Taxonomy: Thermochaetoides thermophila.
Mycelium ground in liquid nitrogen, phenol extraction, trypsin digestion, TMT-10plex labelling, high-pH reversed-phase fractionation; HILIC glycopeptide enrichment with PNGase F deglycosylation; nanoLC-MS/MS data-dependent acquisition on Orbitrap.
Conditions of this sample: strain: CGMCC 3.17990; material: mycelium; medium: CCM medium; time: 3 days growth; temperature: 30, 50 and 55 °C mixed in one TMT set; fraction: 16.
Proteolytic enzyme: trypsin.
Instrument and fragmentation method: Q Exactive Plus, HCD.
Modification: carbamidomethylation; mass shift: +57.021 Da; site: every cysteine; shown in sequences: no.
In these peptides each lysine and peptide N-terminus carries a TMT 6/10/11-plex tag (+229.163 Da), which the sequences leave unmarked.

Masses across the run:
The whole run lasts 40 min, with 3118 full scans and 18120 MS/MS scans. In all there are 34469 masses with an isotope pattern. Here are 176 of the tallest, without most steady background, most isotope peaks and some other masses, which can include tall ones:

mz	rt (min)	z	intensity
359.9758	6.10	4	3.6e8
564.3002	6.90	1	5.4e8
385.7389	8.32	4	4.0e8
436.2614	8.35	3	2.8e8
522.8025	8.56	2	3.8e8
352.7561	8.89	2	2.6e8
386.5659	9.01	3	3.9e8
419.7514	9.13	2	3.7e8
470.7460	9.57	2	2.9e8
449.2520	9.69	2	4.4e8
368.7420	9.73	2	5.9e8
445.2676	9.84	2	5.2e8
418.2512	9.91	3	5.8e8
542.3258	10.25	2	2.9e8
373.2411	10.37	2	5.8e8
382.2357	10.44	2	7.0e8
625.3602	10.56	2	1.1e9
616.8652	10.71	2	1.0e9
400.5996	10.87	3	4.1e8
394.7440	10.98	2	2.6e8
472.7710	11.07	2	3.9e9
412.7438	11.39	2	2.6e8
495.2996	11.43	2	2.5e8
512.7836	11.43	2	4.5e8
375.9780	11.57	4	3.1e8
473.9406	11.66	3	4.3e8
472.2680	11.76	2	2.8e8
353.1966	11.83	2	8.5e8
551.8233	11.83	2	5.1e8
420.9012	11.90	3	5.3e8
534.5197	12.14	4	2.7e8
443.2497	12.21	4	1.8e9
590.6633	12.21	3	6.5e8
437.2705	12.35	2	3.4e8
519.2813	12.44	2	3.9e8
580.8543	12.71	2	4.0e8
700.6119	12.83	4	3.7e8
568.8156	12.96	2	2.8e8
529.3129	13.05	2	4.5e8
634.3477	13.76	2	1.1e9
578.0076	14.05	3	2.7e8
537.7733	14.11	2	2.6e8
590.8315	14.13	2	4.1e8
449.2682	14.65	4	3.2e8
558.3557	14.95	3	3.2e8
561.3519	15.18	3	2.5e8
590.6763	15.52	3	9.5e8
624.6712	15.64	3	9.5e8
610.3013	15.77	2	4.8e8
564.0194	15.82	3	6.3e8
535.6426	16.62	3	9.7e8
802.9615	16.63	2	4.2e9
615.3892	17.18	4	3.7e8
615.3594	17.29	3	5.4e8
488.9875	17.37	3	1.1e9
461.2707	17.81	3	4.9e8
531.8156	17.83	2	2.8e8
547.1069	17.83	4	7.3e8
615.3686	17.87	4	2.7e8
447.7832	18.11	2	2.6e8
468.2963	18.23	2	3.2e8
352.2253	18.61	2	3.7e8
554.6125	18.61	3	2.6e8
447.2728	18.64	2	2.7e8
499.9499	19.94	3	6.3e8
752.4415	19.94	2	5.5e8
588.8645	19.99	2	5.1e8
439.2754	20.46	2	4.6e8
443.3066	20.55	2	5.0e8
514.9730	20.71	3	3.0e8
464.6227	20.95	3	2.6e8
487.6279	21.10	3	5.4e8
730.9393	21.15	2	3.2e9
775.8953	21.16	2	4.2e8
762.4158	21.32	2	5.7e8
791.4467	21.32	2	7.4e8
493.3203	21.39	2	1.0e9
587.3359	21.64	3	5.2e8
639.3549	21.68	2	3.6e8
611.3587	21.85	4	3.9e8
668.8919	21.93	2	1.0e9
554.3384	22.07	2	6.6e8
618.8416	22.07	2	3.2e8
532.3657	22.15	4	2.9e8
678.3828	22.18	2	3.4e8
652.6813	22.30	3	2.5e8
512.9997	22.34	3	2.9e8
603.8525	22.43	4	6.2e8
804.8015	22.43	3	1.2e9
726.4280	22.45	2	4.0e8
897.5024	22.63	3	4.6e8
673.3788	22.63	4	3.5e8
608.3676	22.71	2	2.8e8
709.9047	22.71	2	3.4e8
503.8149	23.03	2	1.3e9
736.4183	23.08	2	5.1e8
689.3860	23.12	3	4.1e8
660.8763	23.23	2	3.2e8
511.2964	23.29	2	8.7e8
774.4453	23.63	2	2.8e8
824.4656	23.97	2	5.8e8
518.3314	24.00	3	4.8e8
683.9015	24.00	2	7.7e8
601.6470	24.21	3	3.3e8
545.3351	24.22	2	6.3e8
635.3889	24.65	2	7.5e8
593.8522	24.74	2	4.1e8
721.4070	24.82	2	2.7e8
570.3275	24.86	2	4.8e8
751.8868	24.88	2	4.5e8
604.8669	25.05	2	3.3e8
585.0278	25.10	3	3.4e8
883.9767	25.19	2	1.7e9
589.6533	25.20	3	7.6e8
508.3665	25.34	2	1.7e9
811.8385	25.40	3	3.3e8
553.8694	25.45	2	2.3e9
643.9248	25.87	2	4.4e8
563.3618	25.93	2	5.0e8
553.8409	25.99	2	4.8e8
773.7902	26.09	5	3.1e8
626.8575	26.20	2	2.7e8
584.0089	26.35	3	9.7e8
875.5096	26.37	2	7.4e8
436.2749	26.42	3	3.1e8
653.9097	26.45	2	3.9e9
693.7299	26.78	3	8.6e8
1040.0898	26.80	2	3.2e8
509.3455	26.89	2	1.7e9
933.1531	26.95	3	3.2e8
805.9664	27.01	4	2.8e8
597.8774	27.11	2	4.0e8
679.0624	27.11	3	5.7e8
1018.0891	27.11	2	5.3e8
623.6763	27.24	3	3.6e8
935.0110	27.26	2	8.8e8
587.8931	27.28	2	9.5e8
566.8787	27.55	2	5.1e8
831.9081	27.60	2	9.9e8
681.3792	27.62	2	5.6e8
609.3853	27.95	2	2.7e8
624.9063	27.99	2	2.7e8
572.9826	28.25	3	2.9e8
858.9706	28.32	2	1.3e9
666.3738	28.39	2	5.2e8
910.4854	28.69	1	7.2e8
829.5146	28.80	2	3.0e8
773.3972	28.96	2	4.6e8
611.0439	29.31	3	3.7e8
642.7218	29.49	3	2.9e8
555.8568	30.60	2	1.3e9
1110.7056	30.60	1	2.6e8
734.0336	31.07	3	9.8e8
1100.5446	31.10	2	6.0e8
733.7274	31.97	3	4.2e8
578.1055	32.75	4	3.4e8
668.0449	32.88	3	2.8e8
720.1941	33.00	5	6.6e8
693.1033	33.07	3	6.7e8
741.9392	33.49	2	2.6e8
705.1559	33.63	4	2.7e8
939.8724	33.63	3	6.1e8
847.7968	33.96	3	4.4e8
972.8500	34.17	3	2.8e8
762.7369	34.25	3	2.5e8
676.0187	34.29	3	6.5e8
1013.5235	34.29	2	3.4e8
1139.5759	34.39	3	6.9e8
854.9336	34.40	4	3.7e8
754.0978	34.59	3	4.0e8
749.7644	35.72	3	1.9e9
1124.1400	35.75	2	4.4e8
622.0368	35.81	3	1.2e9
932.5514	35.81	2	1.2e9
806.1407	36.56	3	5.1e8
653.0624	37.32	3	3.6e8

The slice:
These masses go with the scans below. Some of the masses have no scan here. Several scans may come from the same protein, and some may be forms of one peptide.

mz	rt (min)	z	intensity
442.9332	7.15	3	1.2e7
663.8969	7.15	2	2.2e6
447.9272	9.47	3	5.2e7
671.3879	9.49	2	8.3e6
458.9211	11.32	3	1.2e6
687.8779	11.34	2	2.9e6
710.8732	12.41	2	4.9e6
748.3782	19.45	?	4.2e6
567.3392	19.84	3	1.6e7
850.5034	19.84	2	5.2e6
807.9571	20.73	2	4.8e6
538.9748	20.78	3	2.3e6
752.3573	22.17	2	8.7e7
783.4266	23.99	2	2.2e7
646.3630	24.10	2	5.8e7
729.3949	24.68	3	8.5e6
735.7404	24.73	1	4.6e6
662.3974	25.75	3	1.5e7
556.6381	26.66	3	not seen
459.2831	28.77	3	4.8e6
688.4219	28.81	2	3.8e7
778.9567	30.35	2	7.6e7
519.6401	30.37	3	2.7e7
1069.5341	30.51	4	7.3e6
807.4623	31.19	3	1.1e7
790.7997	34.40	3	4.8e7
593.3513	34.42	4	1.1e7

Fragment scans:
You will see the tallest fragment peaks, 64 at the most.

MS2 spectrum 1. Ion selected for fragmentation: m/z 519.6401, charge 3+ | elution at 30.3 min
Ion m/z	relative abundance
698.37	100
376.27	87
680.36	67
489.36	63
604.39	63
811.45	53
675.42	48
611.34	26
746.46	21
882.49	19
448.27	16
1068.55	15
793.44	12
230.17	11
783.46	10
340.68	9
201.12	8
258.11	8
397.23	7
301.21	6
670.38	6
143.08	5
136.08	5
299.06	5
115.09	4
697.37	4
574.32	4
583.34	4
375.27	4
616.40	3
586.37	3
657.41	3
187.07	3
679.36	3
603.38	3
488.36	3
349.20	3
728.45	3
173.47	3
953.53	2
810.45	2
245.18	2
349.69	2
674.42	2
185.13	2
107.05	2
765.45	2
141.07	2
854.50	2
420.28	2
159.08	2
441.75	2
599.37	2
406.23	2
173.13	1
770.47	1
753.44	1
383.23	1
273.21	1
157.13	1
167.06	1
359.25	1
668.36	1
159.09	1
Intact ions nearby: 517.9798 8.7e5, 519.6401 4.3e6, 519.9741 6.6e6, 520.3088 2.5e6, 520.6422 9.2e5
Plausible peptides:
* AFYSLAADIK	secure, 99%
Source protein: GTP-binding protein (CTHT_0032610, G0S584, Chaetomium thermophilum)
Marked peaks:
115.09 int(AA-CO)
136.08 Imm-Y
143.08 int(AA)
157.13 int(LA-CO)
159.08 int(AD-CO)
173.13 int(SL-CO)
185.13 int(LA)
187.07 int(AD)
201.12 int(SL)
230.17 cleaved tag
245.18 y2++
258.11 int(AAD)
273.21 a1
301.21 b1
359.25 y1-NH3
376.27 y1
420.28 a2
448.27 b2
489.36 y2
583.34 a3
586.37 y3-H2O
604.39 y3
611.34 b3
657.41 y4-H2O
670.38 a4
675.42 y4
680.36 b4-H2O
698.37 b4
728.45 y5-H2O
746.46 y5
783.46 a5
793.44 b5-H2O
811.45 b5
854.50 a6
882.49 b6
953.53 b7
1068.55 b8

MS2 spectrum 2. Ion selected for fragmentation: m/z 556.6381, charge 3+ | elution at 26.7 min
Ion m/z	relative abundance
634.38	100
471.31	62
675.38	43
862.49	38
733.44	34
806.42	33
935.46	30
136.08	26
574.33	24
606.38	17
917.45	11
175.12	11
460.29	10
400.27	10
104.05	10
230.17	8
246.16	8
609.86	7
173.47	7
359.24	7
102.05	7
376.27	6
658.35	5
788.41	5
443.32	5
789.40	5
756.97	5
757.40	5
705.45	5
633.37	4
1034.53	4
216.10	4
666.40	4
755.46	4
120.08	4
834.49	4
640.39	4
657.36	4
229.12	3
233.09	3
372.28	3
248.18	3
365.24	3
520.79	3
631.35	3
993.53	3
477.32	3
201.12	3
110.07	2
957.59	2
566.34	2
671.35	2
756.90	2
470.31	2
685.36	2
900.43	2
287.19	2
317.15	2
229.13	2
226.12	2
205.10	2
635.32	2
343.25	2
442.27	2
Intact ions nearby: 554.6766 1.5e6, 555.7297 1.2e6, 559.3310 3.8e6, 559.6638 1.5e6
Plausible peptides:
* GLAYVEMTNTLAR	secure, 99%
Source protein: Uncharacterized protein (CTHT_0020030, G0S382, Chaetomium thermophilum)
Marked peaks:
102.05 Imm-E
104.05 Imm-M
136.08 Imm-Y
175.12 y1
201.12 int(VE-CO)
205.10 int(MT-CO)
216.10 int(TN)
229.12 int(VE)
229.13 y2-NH3
230.17 cleaved tag
233.09 int(MT)
246.16 y2
287.19 b1
317.15 int(TNT)
359.24 y3
372.28 a2
400.27 b2
442.27 y4-H2O
443.32 a3
460.29 y4
471.31 b3
574.33 y5
606.38 a4
634.38 b4
657.36 y6-H2O
658.35 y6-NH3
675.38 y6
705.45 a5
733.44 b5
788.41 y7-H2O
789.40 y7-NH3
806.42 y7
834.49 a6
862.49 b6
917.45 y8-H2O
935.46 y8
993.53 b7
1034.53 y9

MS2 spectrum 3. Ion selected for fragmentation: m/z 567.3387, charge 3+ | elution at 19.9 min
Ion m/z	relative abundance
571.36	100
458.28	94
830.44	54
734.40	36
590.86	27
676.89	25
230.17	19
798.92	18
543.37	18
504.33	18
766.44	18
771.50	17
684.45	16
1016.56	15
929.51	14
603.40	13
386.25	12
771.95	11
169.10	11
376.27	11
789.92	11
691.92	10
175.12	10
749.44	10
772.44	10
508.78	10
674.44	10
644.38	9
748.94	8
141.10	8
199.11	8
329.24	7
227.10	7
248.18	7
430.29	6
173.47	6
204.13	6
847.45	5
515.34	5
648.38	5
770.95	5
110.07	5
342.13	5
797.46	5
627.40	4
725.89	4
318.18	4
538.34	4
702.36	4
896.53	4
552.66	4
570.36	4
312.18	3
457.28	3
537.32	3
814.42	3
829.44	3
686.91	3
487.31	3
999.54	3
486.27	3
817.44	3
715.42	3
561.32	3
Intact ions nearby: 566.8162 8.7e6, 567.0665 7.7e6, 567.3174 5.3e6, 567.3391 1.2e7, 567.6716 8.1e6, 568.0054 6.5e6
Plausible peptides:
* TLAEADVPAVQK	secure, 99%
Source protein: Signal recognition particle subunit SRP72 (CTHT_0028810, G0S7U1, Chaetomium thermophilum)
Marked peaks:
230.17 cleaved tag
376.27 y1
386.25 y5++
487.31 y2-NH3
504.33 y2
515.34 b3
603.40 y3
644.38 b4
674.44 y4
676.89 y11-NH3++
715.42 b5
830.44 b6
929.51 b7

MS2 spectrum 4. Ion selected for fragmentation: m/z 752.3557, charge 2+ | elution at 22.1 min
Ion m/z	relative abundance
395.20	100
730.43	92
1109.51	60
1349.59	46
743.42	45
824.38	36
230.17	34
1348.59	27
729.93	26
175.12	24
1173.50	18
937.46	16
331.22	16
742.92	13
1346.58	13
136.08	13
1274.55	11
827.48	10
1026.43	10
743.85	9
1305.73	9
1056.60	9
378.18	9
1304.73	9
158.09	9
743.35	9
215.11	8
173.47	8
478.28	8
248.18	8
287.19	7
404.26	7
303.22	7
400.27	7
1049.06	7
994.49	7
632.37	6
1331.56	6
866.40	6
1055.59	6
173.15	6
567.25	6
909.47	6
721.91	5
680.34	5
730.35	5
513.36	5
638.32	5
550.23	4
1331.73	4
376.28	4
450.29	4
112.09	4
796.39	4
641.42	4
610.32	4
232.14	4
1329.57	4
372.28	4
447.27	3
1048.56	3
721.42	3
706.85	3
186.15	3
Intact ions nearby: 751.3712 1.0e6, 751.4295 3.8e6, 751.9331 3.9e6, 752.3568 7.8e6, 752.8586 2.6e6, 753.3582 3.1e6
Plausible peptides:
* TFCDAIGDYGR	secure, 99%
Source protein: Uncharacterized protein (CTHT_0020030, G0S382, Chaetomium thermophilum)
Marked peaks:
112.09 Imm-R-NH3
136.08 Imm-Y
158.09 y1-NH3
175.12 y1
215.11 y2-NH3
230.17 cleaved tag
232.14 y2
303.22 a1
331.22 b1
378.18 y3-NH3
395.20 y3
450.29 a2
478.28 b2
550.23 y5-NH3
567.25 y5
610.32 a3
638.32 b3
680.34 y6
743.35 parent-H2O++
743.85 parent-NH3++
796.39 a5
824.38 b5
866.40 y8
909.47 a6
937.46 b6
994.49 b7
1026.43 y9
1109.51 b8
1173.50 y10

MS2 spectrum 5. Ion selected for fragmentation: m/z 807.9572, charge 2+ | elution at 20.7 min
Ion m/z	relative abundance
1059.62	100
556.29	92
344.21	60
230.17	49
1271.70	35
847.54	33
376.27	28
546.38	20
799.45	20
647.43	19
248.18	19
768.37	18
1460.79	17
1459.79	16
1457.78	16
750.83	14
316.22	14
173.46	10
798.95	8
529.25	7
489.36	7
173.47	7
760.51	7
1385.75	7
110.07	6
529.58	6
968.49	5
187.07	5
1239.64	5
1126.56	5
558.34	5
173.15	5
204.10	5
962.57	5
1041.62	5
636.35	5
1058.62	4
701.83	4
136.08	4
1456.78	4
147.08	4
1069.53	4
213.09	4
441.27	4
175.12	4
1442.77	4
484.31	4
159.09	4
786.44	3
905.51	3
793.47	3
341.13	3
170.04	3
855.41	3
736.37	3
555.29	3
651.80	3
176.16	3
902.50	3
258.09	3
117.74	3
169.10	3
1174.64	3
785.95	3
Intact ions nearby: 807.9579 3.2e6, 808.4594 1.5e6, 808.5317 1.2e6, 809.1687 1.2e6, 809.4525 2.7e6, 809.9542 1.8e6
Plausible peptides:
* NPDPDSLTGLK	secure, 99%
Source protein: U3 small nucleolar RNA-associated protein 13 C-terminal domain-containing protein (CTHT_0065530, G0SG95, Chaetomium thermophilum)
Marked peaks:
213.09 int(PD)
230.17 cleaved tag
316.22 a1
344.21 b1
376.27 y1
441.27 b2
489.36 y2
546.38 y3
556.29 b3
636.35 y10++
647.43 y4
760.51 y5
768.37 b5
798.95 parent-H2O++
799.45 parent-NH3++
847.54 y6
962.57 y7
968.49 b7
1059.62 y8
1069.53 b8
1126.56 b9
1174.64 y9
1239.64 b10
1271.70 y10

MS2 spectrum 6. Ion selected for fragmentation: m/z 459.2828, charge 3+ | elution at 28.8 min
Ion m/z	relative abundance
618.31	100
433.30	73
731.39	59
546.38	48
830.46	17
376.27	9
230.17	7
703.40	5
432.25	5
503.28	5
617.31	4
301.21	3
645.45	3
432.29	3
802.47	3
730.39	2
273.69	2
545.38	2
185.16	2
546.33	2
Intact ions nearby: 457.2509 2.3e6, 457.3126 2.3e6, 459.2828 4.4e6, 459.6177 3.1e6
Plausible peptides:
* AMADLVLGK	secure, 99%
Source protein: FAD-dependent oxidoreductase 2 FAD-binding domain-containing protein (CTHT_0020680, G0S3E1, Chaetomium thermophilum)
Marked peaks:
230.17 cleaved tag
273.69 y3++
301.21 b1
376.27 y1
432.25 b2
433.30 y2
503.28 b3
546.38 y3
618.31 b4
645.45 y4
703.40 a5
731.39 b5
802.47 a6
830.46 b6

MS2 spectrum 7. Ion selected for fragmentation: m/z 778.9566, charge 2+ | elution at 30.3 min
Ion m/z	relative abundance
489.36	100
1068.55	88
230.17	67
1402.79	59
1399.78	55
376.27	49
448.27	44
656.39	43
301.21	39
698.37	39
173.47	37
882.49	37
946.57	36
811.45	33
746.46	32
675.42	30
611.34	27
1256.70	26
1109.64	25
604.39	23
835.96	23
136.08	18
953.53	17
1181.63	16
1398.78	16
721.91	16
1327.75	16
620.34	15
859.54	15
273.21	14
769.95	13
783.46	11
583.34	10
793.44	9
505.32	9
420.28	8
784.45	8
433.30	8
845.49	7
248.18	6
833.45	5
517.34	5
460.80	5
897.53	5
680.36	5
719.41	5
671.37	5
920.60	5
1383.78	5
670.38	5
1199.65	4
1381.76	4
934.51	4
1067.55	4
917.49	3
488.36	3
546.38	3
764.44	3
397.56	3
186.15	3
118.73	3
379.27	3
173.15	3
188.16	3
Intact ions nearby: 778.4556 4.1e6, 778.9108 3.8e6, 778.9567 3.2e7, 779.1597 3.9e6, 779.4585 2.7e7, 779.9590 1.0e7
The same neutral mass as scan 1, in a different charge state and at about the same time. Recurring here: scan 1's b6, b7, b8, y1, y2, y3, y4 and y5.
Plausible peptides:
* AFYSLAADIK	secure, 99%
Source protein: GTP-binding protein (CTHT_0032610, G0S584, Chaetomium thermophilum)
Marked peaks:
136.08 Imm-Y
230.17 cleaved tag
273.21 a1
301.21 b1
376.27 y1
420.28 a2
448.27 b2
489.36 y2
583.34 a3
604.39 y3
611.34 b3
620.34 y9-NH3++
670.38 a4
675.42 y4
680.36 b4-H2O
698.37 b4
746.46 y5
769.95 parent-H2O++
783.46 a5
793.44 b5-H2O
811.45 b5
859.54 y6
882.49 b6
946.57 y7
953.53 b7
1068.55 b8
1109.64 y8
1181.63 b9
1256.70 y9

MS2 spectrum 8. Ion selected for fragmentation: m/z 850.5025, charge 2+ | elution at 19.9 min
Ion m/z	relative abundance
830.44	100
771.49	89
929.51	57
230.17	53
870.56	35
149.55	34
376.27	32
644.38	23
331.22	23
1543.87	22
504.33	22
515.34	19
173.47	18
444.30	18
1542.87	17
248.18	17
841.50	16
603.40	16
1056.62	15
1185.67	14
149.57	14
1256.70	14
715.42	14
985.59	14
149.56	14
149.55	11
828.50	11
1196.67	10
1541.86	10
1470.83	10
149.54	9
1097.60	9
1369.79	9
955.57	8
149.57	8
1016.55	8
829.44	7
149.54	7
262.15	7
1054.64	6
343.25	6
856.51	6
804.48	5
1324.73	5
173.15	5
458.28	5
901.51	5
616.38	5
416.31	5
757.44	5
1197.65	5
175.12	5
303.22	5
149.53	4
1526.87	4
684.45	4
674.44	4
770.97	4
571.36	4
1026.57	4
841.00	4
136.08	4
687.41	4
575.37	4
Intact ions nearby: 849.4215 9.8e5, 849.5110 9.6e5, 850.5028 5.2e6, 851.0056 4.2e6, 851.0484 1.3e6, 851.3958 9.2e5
Same neutral mass as scan 3, in a different charge state and at about the same time. Shared peaks include scan 3's b4, b5, b6, b7, y1, y2, y3 and y4.
Plausible peptides:
* TLAEADVPAVQK	secure, 99%
Source protein: Signal recognition particle subunit SRP72 (CTHT_0028810, G0S7U1, Chaetomium thermophilum)
Marked peaks:
230.17 cleaved tag
303.22 a1
331.22 b1
376.27 y1
416.31 a2
444.30 b2
504.33 y2
515.34 b3
603.40 y3
644.38 b4
674.44 y4
715.42 b5
771.49 y5
830.44 b6
841.50 parent-H2O++
870.56 y6
901.51 a7
929.51 b7
985.59 y7
1026.57 b8
1056.62 y8
1097.60 b9
1185.67 y9
1196.67 b10
1256.70 y10
1324.73 b11
1369.79 y11

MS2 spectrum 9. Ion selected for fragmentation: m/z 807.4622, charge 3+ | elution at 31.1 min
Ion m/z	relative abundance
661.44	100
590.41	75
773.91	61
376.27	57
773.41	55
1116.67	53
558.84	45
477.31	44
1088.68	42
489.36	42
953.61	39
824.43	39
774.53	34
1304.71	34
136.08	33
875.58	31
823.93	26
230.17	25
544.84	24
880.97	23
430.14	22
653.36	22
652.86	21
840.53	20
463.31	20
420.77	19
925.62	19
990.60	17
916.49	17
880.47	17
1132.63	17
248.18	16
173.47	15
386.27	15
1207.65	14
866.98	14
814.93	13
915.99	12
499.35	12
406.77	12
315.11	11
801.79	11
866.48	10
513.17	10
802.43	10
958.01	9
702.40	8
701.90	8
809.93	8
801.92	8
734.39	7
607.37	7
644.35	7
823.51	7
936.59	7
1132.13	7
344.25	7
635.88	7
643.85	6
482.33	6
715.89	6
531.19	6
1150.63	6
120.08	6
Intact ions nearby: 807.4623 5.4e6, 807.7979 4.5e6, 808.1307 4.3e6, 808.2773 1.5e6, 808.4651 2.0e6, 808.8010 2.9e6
Plausible peptides:
* RLPPFLYPGCDTLATLK	secure, 99%
Source protein: FAD-dependent oxidoreductase 2 FAD-binding domain-containing protein (CTHT_0020680, G0S3E1, Chaetomium thermophilum)
Marked peaks:
120.08 Imm-F
136.08 Imm-Y
230.17 cleaved tag
315.11 int(PGC)
376.27 y1
386.27 b1
420.77 b5++
430.14 int(PGCD)
477.31 b6++
482.33 b2-NH3
489.36 y2
499.35 b2
531.19 int(PGCDT)
558.84 b7++
590.41 y3
607.37 b8++
635.88 b9++
643.85 y10-H2O++
644.35 y10-NH3++
652.86 y10++
653.36 y10++ 13C
661.44 y4
715.89 b10++
734.39 y11++
773.41 b11++
773.91 b11++ 13C
774.53 y5
801.79 parent-NH3+++
814.93 b12-H2O++
823.51 b5-NH3
823.93 b12++
824.43 b12++ 13C
840.53 b5
875.58 y6
880.47 b13++
880.97 b13++ 13C
915.99 b14++
916.49 b14++ 13C
925.62 a6
936.59 b6-NH3
953.61 b6
990.60 y7
1088.68 a7
1116.67 b7
1132.63 y8-H2O
1150.63 y8
1207.65 y9
1304.71 y10

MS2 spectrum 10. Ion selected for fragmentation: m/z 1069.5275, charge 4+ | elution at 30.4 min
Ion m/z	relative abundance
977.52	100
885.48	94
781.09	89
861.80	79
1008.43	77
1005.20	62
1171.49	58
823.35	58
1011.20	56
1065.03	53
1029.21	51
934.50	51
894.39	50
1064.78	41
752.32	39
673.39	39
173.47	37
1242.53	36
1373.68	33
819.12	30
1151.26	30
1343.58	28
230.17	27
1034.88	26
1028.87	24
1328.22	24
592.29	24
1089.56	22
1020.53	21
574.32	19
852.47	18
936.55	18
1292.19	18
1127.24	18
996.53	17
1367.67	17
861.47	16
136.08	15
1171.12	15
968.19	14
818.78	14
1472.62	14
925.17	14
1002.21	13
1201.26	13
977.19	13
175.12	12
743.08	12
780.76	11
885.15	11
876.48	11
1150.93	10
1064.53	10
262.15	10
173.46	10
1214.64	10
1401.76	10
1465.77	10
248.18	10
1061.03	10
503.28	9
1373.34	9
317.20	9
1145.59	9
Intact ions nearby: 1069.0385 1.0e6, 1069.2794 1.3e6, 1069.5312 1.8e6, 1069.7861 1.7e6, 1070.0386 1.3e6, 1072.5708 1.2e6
Plausible peptides:
* SWAVPEEEKKPAGEDLEAFETAYNAACGCISR isolated at M+2	probable, 90%
Source protein: Signal recognition particle subunit SRP72 (CTHT_0028810, G0S7U1, Chaetomium thermophilum)
Marked peaks:
136.08 Imm-Y
175.12 y1
230.17 cleaved tag
262.15 y2
317.20 b1
503.28 b2
574.32 b3
592.29 y5
673.39 b4
752.32 y6
781.09 b15+++
818.78 b16+++
819.12 b16+++ 13C
823.35 y7
861.80 b17+++
885.48 b18+++
894.39 y8
934.50 b19+++
936.55 b10++
977.52 b20+++
1008.43 y9
1011.20 b21+++
1034.88 b22+++
1064.53 parent-H2O++++
1064.78 parent-NH3++++
1065.03 parent-NH3++++ 13C
1127.24 b24+++
1150.93 b25+++
1151.26 b25+++ 13C
1171.12 b15++
1171.49 y10
1242.53 y11
1292.19 b17++
1343.58 y12
1465.77 b20++
1472.62 y13

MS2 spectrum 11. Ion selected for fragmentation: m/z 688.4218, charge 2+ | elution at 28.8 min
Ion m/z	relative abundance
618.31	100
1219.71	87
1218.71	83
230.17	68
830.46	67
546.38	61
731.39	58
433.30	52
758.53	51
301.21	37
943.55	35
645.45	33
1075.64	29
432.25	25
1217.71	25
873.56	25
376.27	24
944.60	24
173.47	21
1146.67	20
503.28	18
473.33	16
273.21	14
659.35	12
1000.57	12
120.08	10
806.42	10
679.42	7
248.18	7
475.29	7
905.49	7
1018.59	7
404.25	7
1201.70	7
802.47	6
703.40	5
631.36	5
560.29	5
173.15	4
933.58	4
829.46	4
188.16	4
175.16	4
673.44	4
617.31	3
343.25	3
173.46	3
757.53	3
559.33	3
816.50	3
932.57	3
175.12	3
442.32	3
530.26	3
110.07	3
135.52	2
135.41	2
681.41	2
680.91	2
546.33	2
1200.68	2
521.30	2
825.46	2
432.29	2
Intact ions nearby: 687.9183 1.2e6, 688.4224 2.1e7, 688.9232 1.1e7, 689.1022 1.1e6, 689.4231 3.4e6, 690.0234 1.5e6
Same neutral mass as scan 6, at another charge and at about the same time. Recurring here: scan 6's b3, b4, b5, b6, y1, y2, y3 and y4.
Plausible peptides:
* AMADLVLGK	secure, 99%
Source protein: FAD-dependent oxidoreductase 2 FAD-binding domain-containing protein (CTHT_0020680, G0S3E1, Chaetomium thermophilum)
Marked peaks:
230.17 cleaved tag
273.21 a1
301.21 b1
376.27 y1
404.25 a2
432.25 b2
433.30 y2
475.29 a3
503.28 b3
546.38 y3
618.31 b4
645.45 y4
679.42 parent-H2O++
703.40 a5
731.39 b5
758.53 y5
802.47 a6
830.46 b6
873.56 y6
943.55 b7
944.60 y7
1000.57 b8
1075.64 y8

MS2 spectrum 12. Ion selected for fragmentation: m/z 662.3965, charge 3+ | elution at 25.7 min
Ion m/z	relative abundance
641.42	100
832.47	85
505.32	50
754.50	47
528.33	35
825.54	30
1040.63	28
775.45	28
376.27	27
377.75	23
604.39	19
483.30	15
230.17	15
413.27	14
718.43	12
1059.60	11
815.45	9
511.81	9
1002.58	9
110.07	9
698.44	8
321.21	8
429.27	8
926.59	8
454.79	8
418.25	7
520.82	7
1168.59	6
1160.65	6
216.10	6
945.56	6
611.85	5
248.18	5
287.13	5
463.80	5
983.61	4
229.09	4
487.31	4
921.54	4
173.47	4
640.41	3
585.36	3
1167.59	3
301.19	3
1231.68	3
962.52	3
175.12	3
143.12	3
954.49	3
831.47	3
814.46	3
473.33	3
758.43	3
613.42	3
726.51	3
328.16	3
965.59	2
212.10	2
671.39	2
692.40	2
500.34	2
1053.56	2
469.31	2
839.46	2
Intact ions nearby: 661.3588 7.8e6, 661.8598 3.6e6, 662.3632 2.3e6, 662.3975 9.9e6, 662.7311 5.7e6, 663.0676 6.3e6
Plausible peptides:
* GAAVLIATGGIGGNVEK	secure, 99%
Source protein: FAD-dependent oxidoreductase 2 FAD-binding domain-containing protein (CTHT_0020680, G0S3E1, Chaetomium thermophilum)
Marked peaks:
216.10 int(TGG)
229.09 int(GGN)
230.17 cleaved tag
287.13 int(ATGG)
328.16 int(GGNV)
376.27 y1
429.27 b3
487.31 y2-H2O
500.34 a4
505.32 y2
528.33 b4
604.39 y3
613.42 a5
641.42 b5
718.43 y4
726.51 a6
754.50 b6
758.43 y5-NH3
775.45 y5
814.46 y6-H2O
815.45 y6-NH3
825.54 b7
832.47 y6
926.59 b8
945.56 y7
965.59 b9-H2O
983.61 b9
1002.58 y8
1040.63 b10
1059.60 y9
1160.65 y10
1231.68 y11

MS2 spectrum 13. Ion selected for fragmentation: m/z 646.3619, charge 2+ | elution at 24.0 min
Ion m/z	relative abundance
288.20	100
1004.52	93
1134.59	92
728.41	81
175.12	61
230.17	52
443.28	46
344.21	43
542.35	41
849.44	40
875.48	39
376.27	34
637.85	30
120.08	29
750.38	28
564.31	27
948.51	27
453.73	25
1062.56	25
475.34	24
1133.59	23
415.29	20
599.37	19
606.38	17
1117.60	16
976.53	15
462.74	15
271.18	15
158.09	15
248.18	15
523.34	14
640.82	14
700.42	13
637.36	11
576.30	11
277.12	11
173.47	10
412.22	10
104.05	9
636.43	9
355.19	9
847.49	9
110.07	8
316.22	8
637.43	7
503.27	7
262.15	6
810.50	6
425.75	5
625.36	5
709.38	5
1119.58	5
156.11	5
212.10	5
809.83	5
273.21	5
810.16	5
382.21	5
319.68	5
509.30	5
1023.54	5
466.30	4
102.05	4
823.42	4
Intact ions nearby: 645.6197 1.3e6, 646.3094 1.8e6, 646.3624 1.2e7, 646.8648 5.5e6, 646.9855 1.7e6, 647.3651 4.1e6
Plausible peptides:
* NVVGEFELR	secure, 99%
Source protein: FAD-dependent oxidoreductase 2 FAD-binding domain-containing protein (CTHT_0020680, G0S3E1, Chaetomium thermophilum)
Marked peaks:
102.05 Imm-E
120.08 Imm-F
158.09 y1-NH3
175.12 y1
230.17 cleaved tag
271.18 y2-NH3
277.12 int(EF)
288.20 y2
316.22 a1
344.21 b1
415.29 a2
443.28 b2
542.35 b3
564.31 y4
599.37 b4
637.36 parent-H2O++
637.85 parent-NH3++
700.42 a5
728.41 b5
750.38 y6
847.49 a6
849.44 y7
875.48 b6
948.51 y8
976.53 a7
1004.52 b7

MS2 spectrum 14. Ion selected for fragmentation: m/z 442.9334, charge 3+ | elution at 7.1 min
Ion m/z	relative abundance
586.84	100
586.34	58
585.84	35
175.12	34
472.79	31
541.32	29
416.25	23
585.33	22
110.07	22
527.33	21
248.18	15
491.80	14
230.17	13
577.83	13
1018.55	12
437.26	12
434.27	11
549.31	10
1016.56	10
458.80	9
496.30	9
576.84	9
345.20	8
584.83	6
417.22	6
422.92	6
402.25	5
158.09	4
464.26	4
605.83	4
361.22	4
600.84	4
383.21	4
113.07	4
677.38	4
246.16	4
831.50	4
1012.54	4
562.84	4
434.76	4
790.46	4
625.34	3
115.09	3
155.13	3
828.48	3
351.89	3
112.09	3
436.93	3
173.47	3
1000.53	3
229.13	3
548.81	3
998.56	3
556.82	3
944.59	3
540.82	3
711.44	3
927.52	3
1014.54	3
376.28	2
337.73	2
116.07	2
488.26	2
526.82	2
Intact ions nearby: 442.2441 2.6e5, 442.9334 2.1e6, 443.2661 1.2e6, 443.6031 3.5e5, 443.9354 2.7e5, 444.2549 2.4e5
Plausible peptides:
* DKELHAR	secure, 99%
Source protein: Uncharacterized protein (CTHT_0020030, G0S382, Chaetomium thermophilum)
Marked peaks:
110.07 Imm-H
112.09 Imm-R-NH3
158.09 y1-NH3
175.12 y1
229.13 y2-NH3
230.17 cleaved tag
246.16 y2
345.20 b1
383.21 y3
416.25 b3++
436.93 parent-H2O+++
437.26 parent-NH3+++
472.79 b4++
491.80 y6++
496.30 y4
541.32 b5++
576.84 b6++
625.34 y5
831.50 b3
944.59 b4

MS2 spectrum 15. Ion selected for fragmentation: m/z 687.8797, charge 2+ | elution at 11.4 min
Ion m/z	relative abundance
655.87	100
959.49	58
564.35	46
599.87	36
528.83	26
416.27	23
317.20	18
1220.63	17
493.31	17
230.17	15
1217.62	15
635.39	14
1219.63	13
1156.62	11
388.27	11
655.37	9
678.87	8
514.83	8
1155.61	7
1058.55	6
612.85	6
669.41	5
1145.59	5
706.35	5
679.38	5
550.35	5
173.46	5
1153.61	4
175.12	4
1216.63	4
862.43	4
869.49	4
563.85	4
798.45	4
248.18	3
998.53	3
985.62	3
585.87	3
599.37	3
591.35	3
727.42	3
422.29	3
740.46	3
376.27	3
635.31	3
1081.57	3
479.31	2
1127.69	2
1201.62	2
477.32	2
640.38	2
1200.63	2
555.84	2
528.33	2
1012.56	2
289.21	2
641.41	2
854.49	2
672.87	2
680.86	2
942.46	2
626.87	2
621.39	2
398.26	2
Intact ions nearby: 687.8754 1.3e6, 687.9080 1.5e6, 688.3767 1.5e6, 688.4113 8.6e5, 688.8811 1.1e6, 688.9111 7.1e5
Plausible peptides:
* SVPGVAGGSASTR	secure, 99%
Source protein: Pinin/SDK/MemA protein domain-containing protein (CTHT_0024660, G0S5L3, Chaetomium thermophilum)
Marked peaks:
175.12 y1
230.17 cleaved tag
289.21 a1
317.20 b1
388.27 a2
398.26 b2-H2O
416.27 b2
635.31 y7
641.41 a5
669.41 b5
678.87 parent-H2O++
706.35 y8
854.49 b8
862.43 y10
942.46 y11-NH3
959.49 y11
1012.56 b10
1058.55 y12
1081.57 b11-H2O
1200.63 b12
Looks chimeric with: M(+15.99)EAASYTK, 2+, precursor 687.87. Ions: y1 376.27, y2 477.32, y3 640.38, y4 727.42, y5 798.45, y6 869.49, y7 998.53

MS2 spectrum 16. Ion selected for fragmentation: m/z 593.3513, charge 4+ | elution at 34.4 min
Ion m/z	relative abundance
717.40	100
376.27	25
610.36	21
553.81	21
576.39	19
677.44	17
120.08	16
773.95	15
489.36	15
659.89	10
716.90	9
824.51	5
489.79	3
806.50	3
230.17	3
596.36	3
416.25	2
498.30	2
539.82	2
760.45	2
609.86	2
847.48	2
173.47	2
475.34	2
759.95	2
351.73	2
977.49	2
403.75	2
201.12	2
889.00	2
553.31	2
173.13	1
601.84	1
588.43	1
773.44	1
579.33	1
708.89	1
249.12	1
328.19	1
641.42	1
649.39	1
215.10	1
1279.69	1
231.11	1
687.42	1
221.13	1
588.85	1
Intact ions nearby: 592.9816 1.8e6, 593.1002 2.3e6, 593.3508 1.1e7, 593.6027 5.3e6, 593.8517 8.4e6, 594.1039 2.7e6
Plausible peptides:
* KDEFQLVDIFTSLK	secure, 99%
Source protein: Uncharacterized protein (CTHT_0020030, G0S382, Chaetomium thermophilum)
Marked peaks:
120.08 Imm-F
173.13 int(SL-CO)
201.12 int(SL)
215.10 int(VD)
221.13 int(FT-CO)
230.17 cleaved tag
231.11 int(FT-H2O)
249.12 int(FT)
328.19 int(LVD)
351.73 b2++
376.27 y1
403.75 y5-H2O++
416.25 b3++
489.36 y2
489.79 b4++
553.81 b5++
576.39 y3
588.85 parent-H2O++++
601.84 b6-NH3++
610.36 b6++
659.89 b7++
677.44 y4
708.89 b8-NH3++
717.40 b8++
773.95 b9++
806.50 y5-H2O
824.51 y5
847.48 b10++
889.00 b11-H2O++

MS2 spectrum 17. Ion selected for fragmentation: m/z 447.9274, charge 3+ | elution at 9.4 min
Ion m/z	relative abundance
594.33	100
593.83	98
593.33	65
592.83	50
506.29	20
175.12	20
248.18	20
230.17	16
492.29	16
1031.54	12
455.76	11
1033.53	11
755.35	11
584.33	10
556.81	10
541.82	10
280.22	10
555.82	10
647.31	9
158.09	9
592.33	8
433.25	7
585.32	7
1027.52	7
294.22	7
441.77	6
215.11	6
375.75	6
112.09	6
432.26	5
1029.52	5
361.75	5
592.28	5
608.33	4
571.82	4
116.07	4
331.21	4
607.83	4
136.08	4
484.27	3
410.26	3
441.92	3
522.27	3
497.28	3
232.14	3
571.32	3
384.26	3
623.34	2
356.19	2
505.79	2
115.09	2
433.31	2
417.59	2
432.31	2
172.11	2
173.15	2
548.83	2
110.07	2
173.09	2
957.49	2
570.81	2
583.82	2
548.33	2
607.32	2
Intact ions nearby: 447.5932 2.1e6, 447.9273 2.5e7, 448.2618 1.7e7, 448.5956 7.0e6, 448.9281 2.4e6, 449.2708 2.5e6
Plausible peptides:
* KYCTVGR	secure, 99%
Source protein: 60S ribosomal protein L16-like protein (CTHT_0068840, G0SH61, Chaetomium thermophilum)
Marked peaks:
112.09 Imm-R-NH3
136.08 Imm-Y
158.09 y1-NH3
175.12 y1
215.11 y2-NH3
230.17 cleaved tag
232.14 y2
294.22 b1++
331.21 y3
375.75 b2++
432.26 y4
441.92 parent-H2O+++
455.76 b3++
497.28 b4-H2O++
506.29 b4++
555.82 b5++
584.33 b6++
592.28 y5
755.35 y6

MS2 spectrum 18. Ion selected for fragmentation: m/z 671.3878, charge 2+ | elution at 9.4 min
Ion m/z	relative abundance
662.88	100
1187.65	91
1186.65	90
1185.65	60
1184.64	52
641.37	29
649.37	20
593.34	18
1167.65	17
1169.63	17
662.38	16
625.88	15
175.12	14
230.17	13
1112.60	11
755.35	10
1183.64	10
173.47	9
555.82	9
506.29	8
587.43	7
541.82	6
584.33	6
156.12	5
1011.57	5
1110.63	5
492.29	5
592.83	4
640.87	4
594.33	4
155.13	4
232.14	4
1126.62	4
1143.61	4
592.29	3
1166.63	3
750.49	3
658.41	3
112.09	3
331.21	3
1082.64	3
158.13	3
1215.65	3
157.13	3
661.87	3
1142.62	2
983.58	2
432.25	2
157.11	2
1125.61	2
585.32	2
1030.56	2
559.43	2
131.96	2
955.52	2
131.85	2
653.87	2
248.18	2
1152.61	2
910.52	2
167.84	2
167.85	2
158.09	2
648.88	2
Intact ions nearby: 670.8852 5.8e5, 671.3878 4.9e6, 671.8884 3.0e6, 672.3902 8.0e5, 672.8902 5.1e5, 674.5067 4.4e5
The same neutral mass as scan 17, at another charge and at about the same time. Shared peaks include that scan's b5++, b6++, y1, y2, y3, y4, y5 and y6.
Plausible peptides:
* KYCTVGR	secure, 99%
Source protein: 60S ribosomal protein L16-like protein (CTHT_0068840, G0SH61, Chaetomium thermophilum)
Marked peaks:
112.09 Imm-R-NH3
157.11 y1-H2O
158.09 y1-NH3
175.12 y1
230.17 cleaved tag
232.14 y2
331.21 y3
432.25 y4
506.29 b4++
555.82 b5++
559.43 a1
584.33 b6++
587.43 b1
592.29 y5
662.38 parent-H2O++
662.88 parent-NH3++
750.49 b2
755.35 y6
910.52 b3
983.58 a4
1011.57 b4
1082.64 a5
1110.63 b5
1167.65 b6

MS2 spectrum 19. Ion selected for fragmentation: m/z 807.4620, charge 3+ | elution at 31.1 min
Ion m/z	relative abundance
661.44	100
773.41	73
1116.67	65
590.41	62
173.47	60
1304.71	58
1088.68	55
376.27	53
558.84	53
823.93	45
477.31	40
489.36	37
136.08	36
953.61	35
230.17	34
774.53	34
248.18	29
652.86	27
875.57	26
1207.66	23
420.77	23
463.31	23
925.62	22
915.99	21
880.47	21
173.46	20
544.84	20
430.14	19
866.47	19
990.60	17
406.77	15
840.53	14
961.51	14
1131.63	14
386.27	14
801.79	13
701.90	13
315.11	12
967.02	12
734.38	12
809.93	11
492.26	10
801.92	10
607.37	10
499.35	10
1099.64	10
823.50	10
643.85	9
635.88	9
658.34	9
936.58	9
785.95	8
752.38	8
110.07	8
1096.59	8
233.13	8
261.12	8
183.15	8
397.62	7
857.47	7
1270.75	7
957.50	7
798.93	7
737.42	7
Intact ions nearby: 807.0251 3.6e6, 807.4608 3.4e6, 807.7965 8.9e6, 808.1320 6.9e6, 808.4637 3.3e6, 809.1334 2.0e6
The same precursor as scan 9 and at about the same time. Shared peaks include that scan's y4, y5, y6, y7, y9, y10, y10++ and y11++.
Plausible peptides:
* RLPPFLYPGCDTLATLK	secure, 99%
Source protein: FAD-dependent oxidoreductase 2 FAD-binding domain-containing protein (CTHT_0020680, G0S3E1, Chaetomium thermophilum)
Marked peaks:
136.08 Imm-Y
230.17 cleaved tag
233.13 int(YP-CO)
261.12 int(YP)
315.11 int(PGC)
376.27 y1
386.27 b1
420.77 b5++
430.14 int(PGCD)
477.31 b6++
489.36 y2
499.35 b2
558.84 b7++
590.41 y3
607.37 b8++
635.88 b9++
643.85 y10-H2O++
652.86 y10++
661.44 y4
734.38 y11++
773.41 b11++
774.53 y5
801.79 parent-NH3+++
823.50 b5-NH3
823.93 b12++
840.53 b5
875.57 y6
880.47 b13++
915.99 b14++
925.62 a6
936.58 b6-NH3
953.61 b6
957.50 b15-H2O++
961.51 y15++
990.60 y7
1088.68 a7
1099.64 b7-NH3
1116.67 b7
1207.66 y9
1270.75 b9
1304.71 y10

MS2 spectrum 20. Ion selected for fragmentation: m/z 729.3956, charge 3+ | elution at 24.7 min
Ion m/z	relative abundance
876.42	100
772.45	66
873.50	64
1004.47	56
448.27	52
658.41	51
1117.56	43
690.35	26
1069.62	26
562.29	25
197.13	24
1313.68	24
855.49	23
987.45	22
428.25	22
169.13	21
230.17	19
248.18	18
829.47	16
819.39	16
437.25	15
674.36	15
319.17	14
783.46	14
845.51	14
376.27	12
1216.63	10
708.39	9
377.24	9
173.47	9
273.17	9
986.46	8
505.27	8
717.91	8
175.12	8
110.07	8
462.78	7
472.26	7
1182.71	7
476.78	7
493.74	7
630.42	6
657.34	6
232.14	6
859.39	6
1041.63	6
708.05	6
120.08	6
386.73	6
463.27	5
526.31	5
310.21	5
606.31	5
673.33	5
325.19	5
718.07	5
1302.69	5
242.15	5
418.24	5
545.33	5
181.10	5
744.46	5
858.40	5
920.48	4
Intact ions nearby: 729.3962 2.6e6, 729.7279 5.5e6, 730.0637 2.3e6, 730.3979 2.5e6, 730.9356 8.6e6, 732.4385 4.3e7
Plausible peptides:
* FAPLNTPVIQGEQGSVSGR	secure, 99%
Source protein: U3 small nucleolar RNA-associated protein 13 C-terminal domain-containing protein (CTHT_0065530, G0SG95, Chaetomium thermophilum)
Marked peaks:
120.08 Imm-F
169.13 int(PV-CO)
175.12 y1
197.13 int(PV)
230.17 cleaved tag
232.14 y2
242.15 int(IQ)
310.21 int(PVI)
319.17 y3
325.19 int(PLN)
377.24 b1
418.24 y4
448.27 b2
493.74 y10-H2O++
505.27 y5
545.33 b3
562.29 y6
630.42 a4
657.34 y13++
658.41 b4
673.33 y7-NH3
690.35 y7
744.46 a5
772.45 b5
819.39 y8
845.51 a6
855.49 b6-H2O
858.40 y9-H2O
859.39 y9-NH3
873.50 b6
876.42 y9
986.46 y10-H2O
987.45 y10-NH3
1004.47 y10
1041.63 a8
1069.62 b8
1117.56 y11
1182.71 b9
1216.63 y12
1313.68 y13

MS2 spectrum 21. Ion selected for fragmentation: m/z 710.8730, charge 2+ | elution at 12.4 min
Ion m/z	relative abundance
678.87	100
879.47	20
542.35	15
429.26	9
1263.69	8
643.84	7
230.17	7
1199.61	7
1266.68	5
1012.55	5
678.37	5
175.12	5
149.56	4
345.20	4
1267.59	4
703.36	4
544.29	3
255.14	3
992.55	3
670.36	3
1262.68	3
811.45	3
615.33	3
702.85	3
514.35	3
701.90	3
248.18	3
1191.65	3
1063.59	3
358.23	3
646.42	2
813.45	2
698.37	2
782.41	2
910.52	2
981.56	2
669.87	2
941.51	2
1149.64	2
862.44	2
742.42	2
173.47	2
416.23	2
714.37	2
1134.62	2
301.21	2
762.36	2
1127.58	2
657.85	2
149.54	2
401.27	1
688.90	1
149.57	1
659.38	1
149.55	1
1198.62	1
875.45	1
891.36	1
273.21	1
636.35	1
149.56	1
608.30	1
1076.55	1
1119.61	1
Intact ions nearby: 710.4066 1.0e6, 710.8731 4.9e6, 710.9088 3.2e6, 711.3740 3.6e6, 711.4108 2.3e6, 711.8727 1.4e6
Plausible peptides:
* DAQAM(+15.99)LVNSAR	probable, 90%
Source protein: FAD-dependent oxidoreductase 2 FAD-binding domain-containing protein (CTHT_0020680, G0S3E1, Chaetomium thermophilum)
Marked peaks:
175.12 y1
230.17 cleaved tag
345.20 b1
416.23 b2
544.29 b3
615.33 b4
659.38 y6
678.87 parent-CH4SO++
698.37 b5-CH4SO
742.42 y7-CH4SO
762.36 b5
811.45 b6-CH4SO
813.45 y8-CH4SO
875.45 b6
910.52 b7-CH4SO
941.51 y9-CH4SO
1012.55 y10-CH4SO
1076.55 y10
Looks chimeric with: GAALPPSTGPAPR, 2+, precursor 710.91. Ions: b2 358.23, b3 429.26, b4 542.35, y8 782.41, y9 879.47, b9 981.56, y10 992.55, y11 1063.59, y12 1134.62, b11 1149.64

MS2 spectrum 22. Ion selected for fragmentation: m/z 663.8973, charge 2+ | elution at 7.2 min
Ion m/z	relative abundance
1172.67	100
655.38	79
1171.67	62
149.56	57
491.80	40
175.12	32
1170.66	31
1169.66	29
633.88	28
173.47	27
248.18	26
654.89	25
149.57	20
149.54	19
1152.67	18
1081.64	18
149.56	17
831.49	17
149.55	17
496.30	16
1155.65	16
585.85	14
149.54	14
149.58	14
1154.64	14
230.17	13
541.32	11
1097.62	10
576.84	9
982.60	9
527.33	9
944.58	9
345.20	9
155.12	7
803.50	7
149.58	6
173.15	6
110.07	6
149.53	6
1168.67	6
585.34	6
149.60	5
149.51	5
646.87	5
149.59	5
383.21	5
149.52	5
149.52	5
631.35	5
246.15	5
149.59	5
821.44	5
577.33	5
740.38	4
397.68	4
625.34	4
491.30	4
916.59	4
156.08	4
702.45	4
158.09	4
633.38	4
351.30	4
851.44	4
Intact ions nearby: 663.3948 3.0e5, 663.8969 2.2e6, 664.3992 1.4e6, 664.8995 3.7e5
The same neutral mass as scan 14, at another charge and at about the same time. Recurring here: scan 14's b5++, b6++, y1, y2, y3, y4, y5 and y6++.
Plausible peptides:
* DKELHAR	secure, 99%
Source protein: Uncharacterized protein (CTHT_0020030, G0S382, Chaetomium thermophilum)
Marked peaks:
110.07 Imm-H
158.09 y1-NH3
175.12 y1
230.17 cleaved tag
246.15 y2
345.20 b1
383.21 y3
491.80 y6++
496.30 y4
541.32 b5++
576.84 b6++
625.34 y5
654.89 parent-H2O++
655.38 parent-NH3++
702.45 b2
803.50 a3
831.49 b3
916.59 a4
944.58 b4
982.60 y6
1081.64 b5
1152.67 b6

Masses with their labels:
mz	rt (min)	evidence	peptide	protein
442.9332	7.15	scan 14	DKELHAR	Uncharacterized protein (G0S382)
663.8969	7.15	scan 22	DKELHAR	Uncharacterized protein (G0S382)
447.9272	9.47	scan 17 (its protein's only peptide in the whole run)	KYCTVGR	60S ribosomal protein L16-like protein (G0SH61) (rests on one peptide)
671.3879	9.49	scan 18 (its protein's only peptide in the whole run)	KYCTVGR	60S ribosomal protein L16-like protein (G0SH61) (rests on one peptide)
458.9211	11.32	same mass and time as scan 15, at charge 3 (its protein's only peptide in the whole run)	SVPGVAGGSASTR	Pinin/SDK/MemA protein domain-containing protein (G0S5L3) (rests on one peptide)
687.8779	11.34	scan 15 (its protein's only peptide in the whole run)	SVPGVAGGSASTR	Pinin/SDK/MemA protein domain-containing protein (G0S5L3) (rests on one peptide)
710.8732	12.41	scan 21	DAQAM(+15.99)LVNSAR	FAD-dependent oxidoreductase 2 FAD-binding domain-containing protein (G0S3E1)
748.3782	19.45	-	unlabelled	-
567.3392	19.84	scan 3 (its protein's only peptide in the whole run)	TLAEADVPAVQK	Signal recognition particle subunit SRP72 (G0S7U1) (rests on one peptide)
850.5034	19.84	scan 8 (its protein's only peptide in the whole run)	TLAEADVPAVQK	Signal recognition particle subunit SRP72 (G0S7U1) (rests on one peptide)
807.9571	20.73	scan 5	NPDPDSLTGLK	U3 small nucleolar RNA-associated protein 13 C-terminal domain-containing protein (G0SG95)
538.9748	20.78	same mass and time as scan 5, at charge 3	NPDPDSLTGLK	U3 small nucleolar RNA-associated protein 13 C-terminal domain-containing protein (G0SG95)
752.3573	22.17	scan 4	TFCDAIGDYGR	Uncharacterized protein (G0S382)
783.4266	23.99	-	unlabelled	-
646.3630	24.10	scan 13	NVVGEFELR	FAD-dependent oxidoreductase 2 FAD-binding domain-containing protein (G0S3E1)
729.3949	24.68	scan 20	FAPLNTPVIQGEQGSVSGR	U3 small nucleolar RNA-associated protein 13 C-terminal domain-containing protein (G0SG95)
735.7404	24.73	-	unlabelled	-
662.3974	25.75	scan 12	GAAVLIATGGIGGNVEK	FAD-dependent oxidoreductase 2 FAD-binding domain-containing protein (G0S3E1)
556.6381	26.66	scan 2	GLAYVEMTNTLAR	Uncharacterized protein (G0S382)
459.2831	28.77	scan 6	AMADLVLGK	FAD-dependent oxidoreductase 2 FAD-binding domain-containing protein (G0S3E1)
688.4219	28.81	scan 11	AMADLVLGK	FAD-dependent oxidoreductase 2 FAD-binding domain-containing protein (G0S3E1)
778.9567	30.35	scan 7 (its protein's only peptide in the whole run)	AFYSLAADIK	GTP-binding protein (G0S584) (rests on one peptide)
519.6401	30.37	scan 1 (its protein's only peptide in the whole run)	AFYSLAADIK	GTP-binding protein (G0S584) (rests on one peptide)
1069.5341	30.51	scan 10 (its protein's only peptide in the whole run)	SWAVPEEEKKPAGEDLEAFETAYNAACGCISR isolated at M+2	Signal recognition particle subunit SRP72 (G0S7U1) (rests on one peptide)
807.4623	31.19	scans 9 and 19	RLPPFLYPGCDTLATLK	FAD-dependent oxidoreductase 2 FAD-binding domain-containing protein (G0S3E1)
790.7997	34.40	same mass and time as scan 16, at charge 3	KDEFQLVDIFTSLK	Uncharacterized protein (G0S382)
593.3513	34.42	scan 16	KDEFQLVDIFTSLK	Uncharacterized protein (G0S382)

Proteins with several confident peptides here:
- Scans 2, 4, 14, 16 and 22: 4 peptides of Uncharacterized protein (CTHT_0020030, G0S382, Chaetomium thermophilum). These scans cover residues 122-128, 155-165, 461-473 and 504-517 of its 531 residues.
- Scans 3, 8 and 10: 2 peptides of Signal recognition particle subunit SRP72 (CTHT_0028810, G0S7U1, Chaetomium thermophilum). These scans cover residues 168-199 and 570-581 of its 682 residues.
- Scans 5 and 20: 2 peptides of U3 small nucleolar RNA-associated protein 13 C-terminal domain-containing protein (CTHT_0065530, G0SG95, Chaetomium thermophilum). These scans cover residues 594-612 and 782-792 of its 912 residues.
- Scans 6, 9, 11, 12, 13, 19 and 21: 5 peptides of FAD-dependent oxidoreductase 2 FAD-binding domain-containing protein (CTHT_0020680, G0S3E1, Chaetomium thermophilum). These scans cover residues 212-237, 320-336, 452-462 and 560-568 of its 570 residues.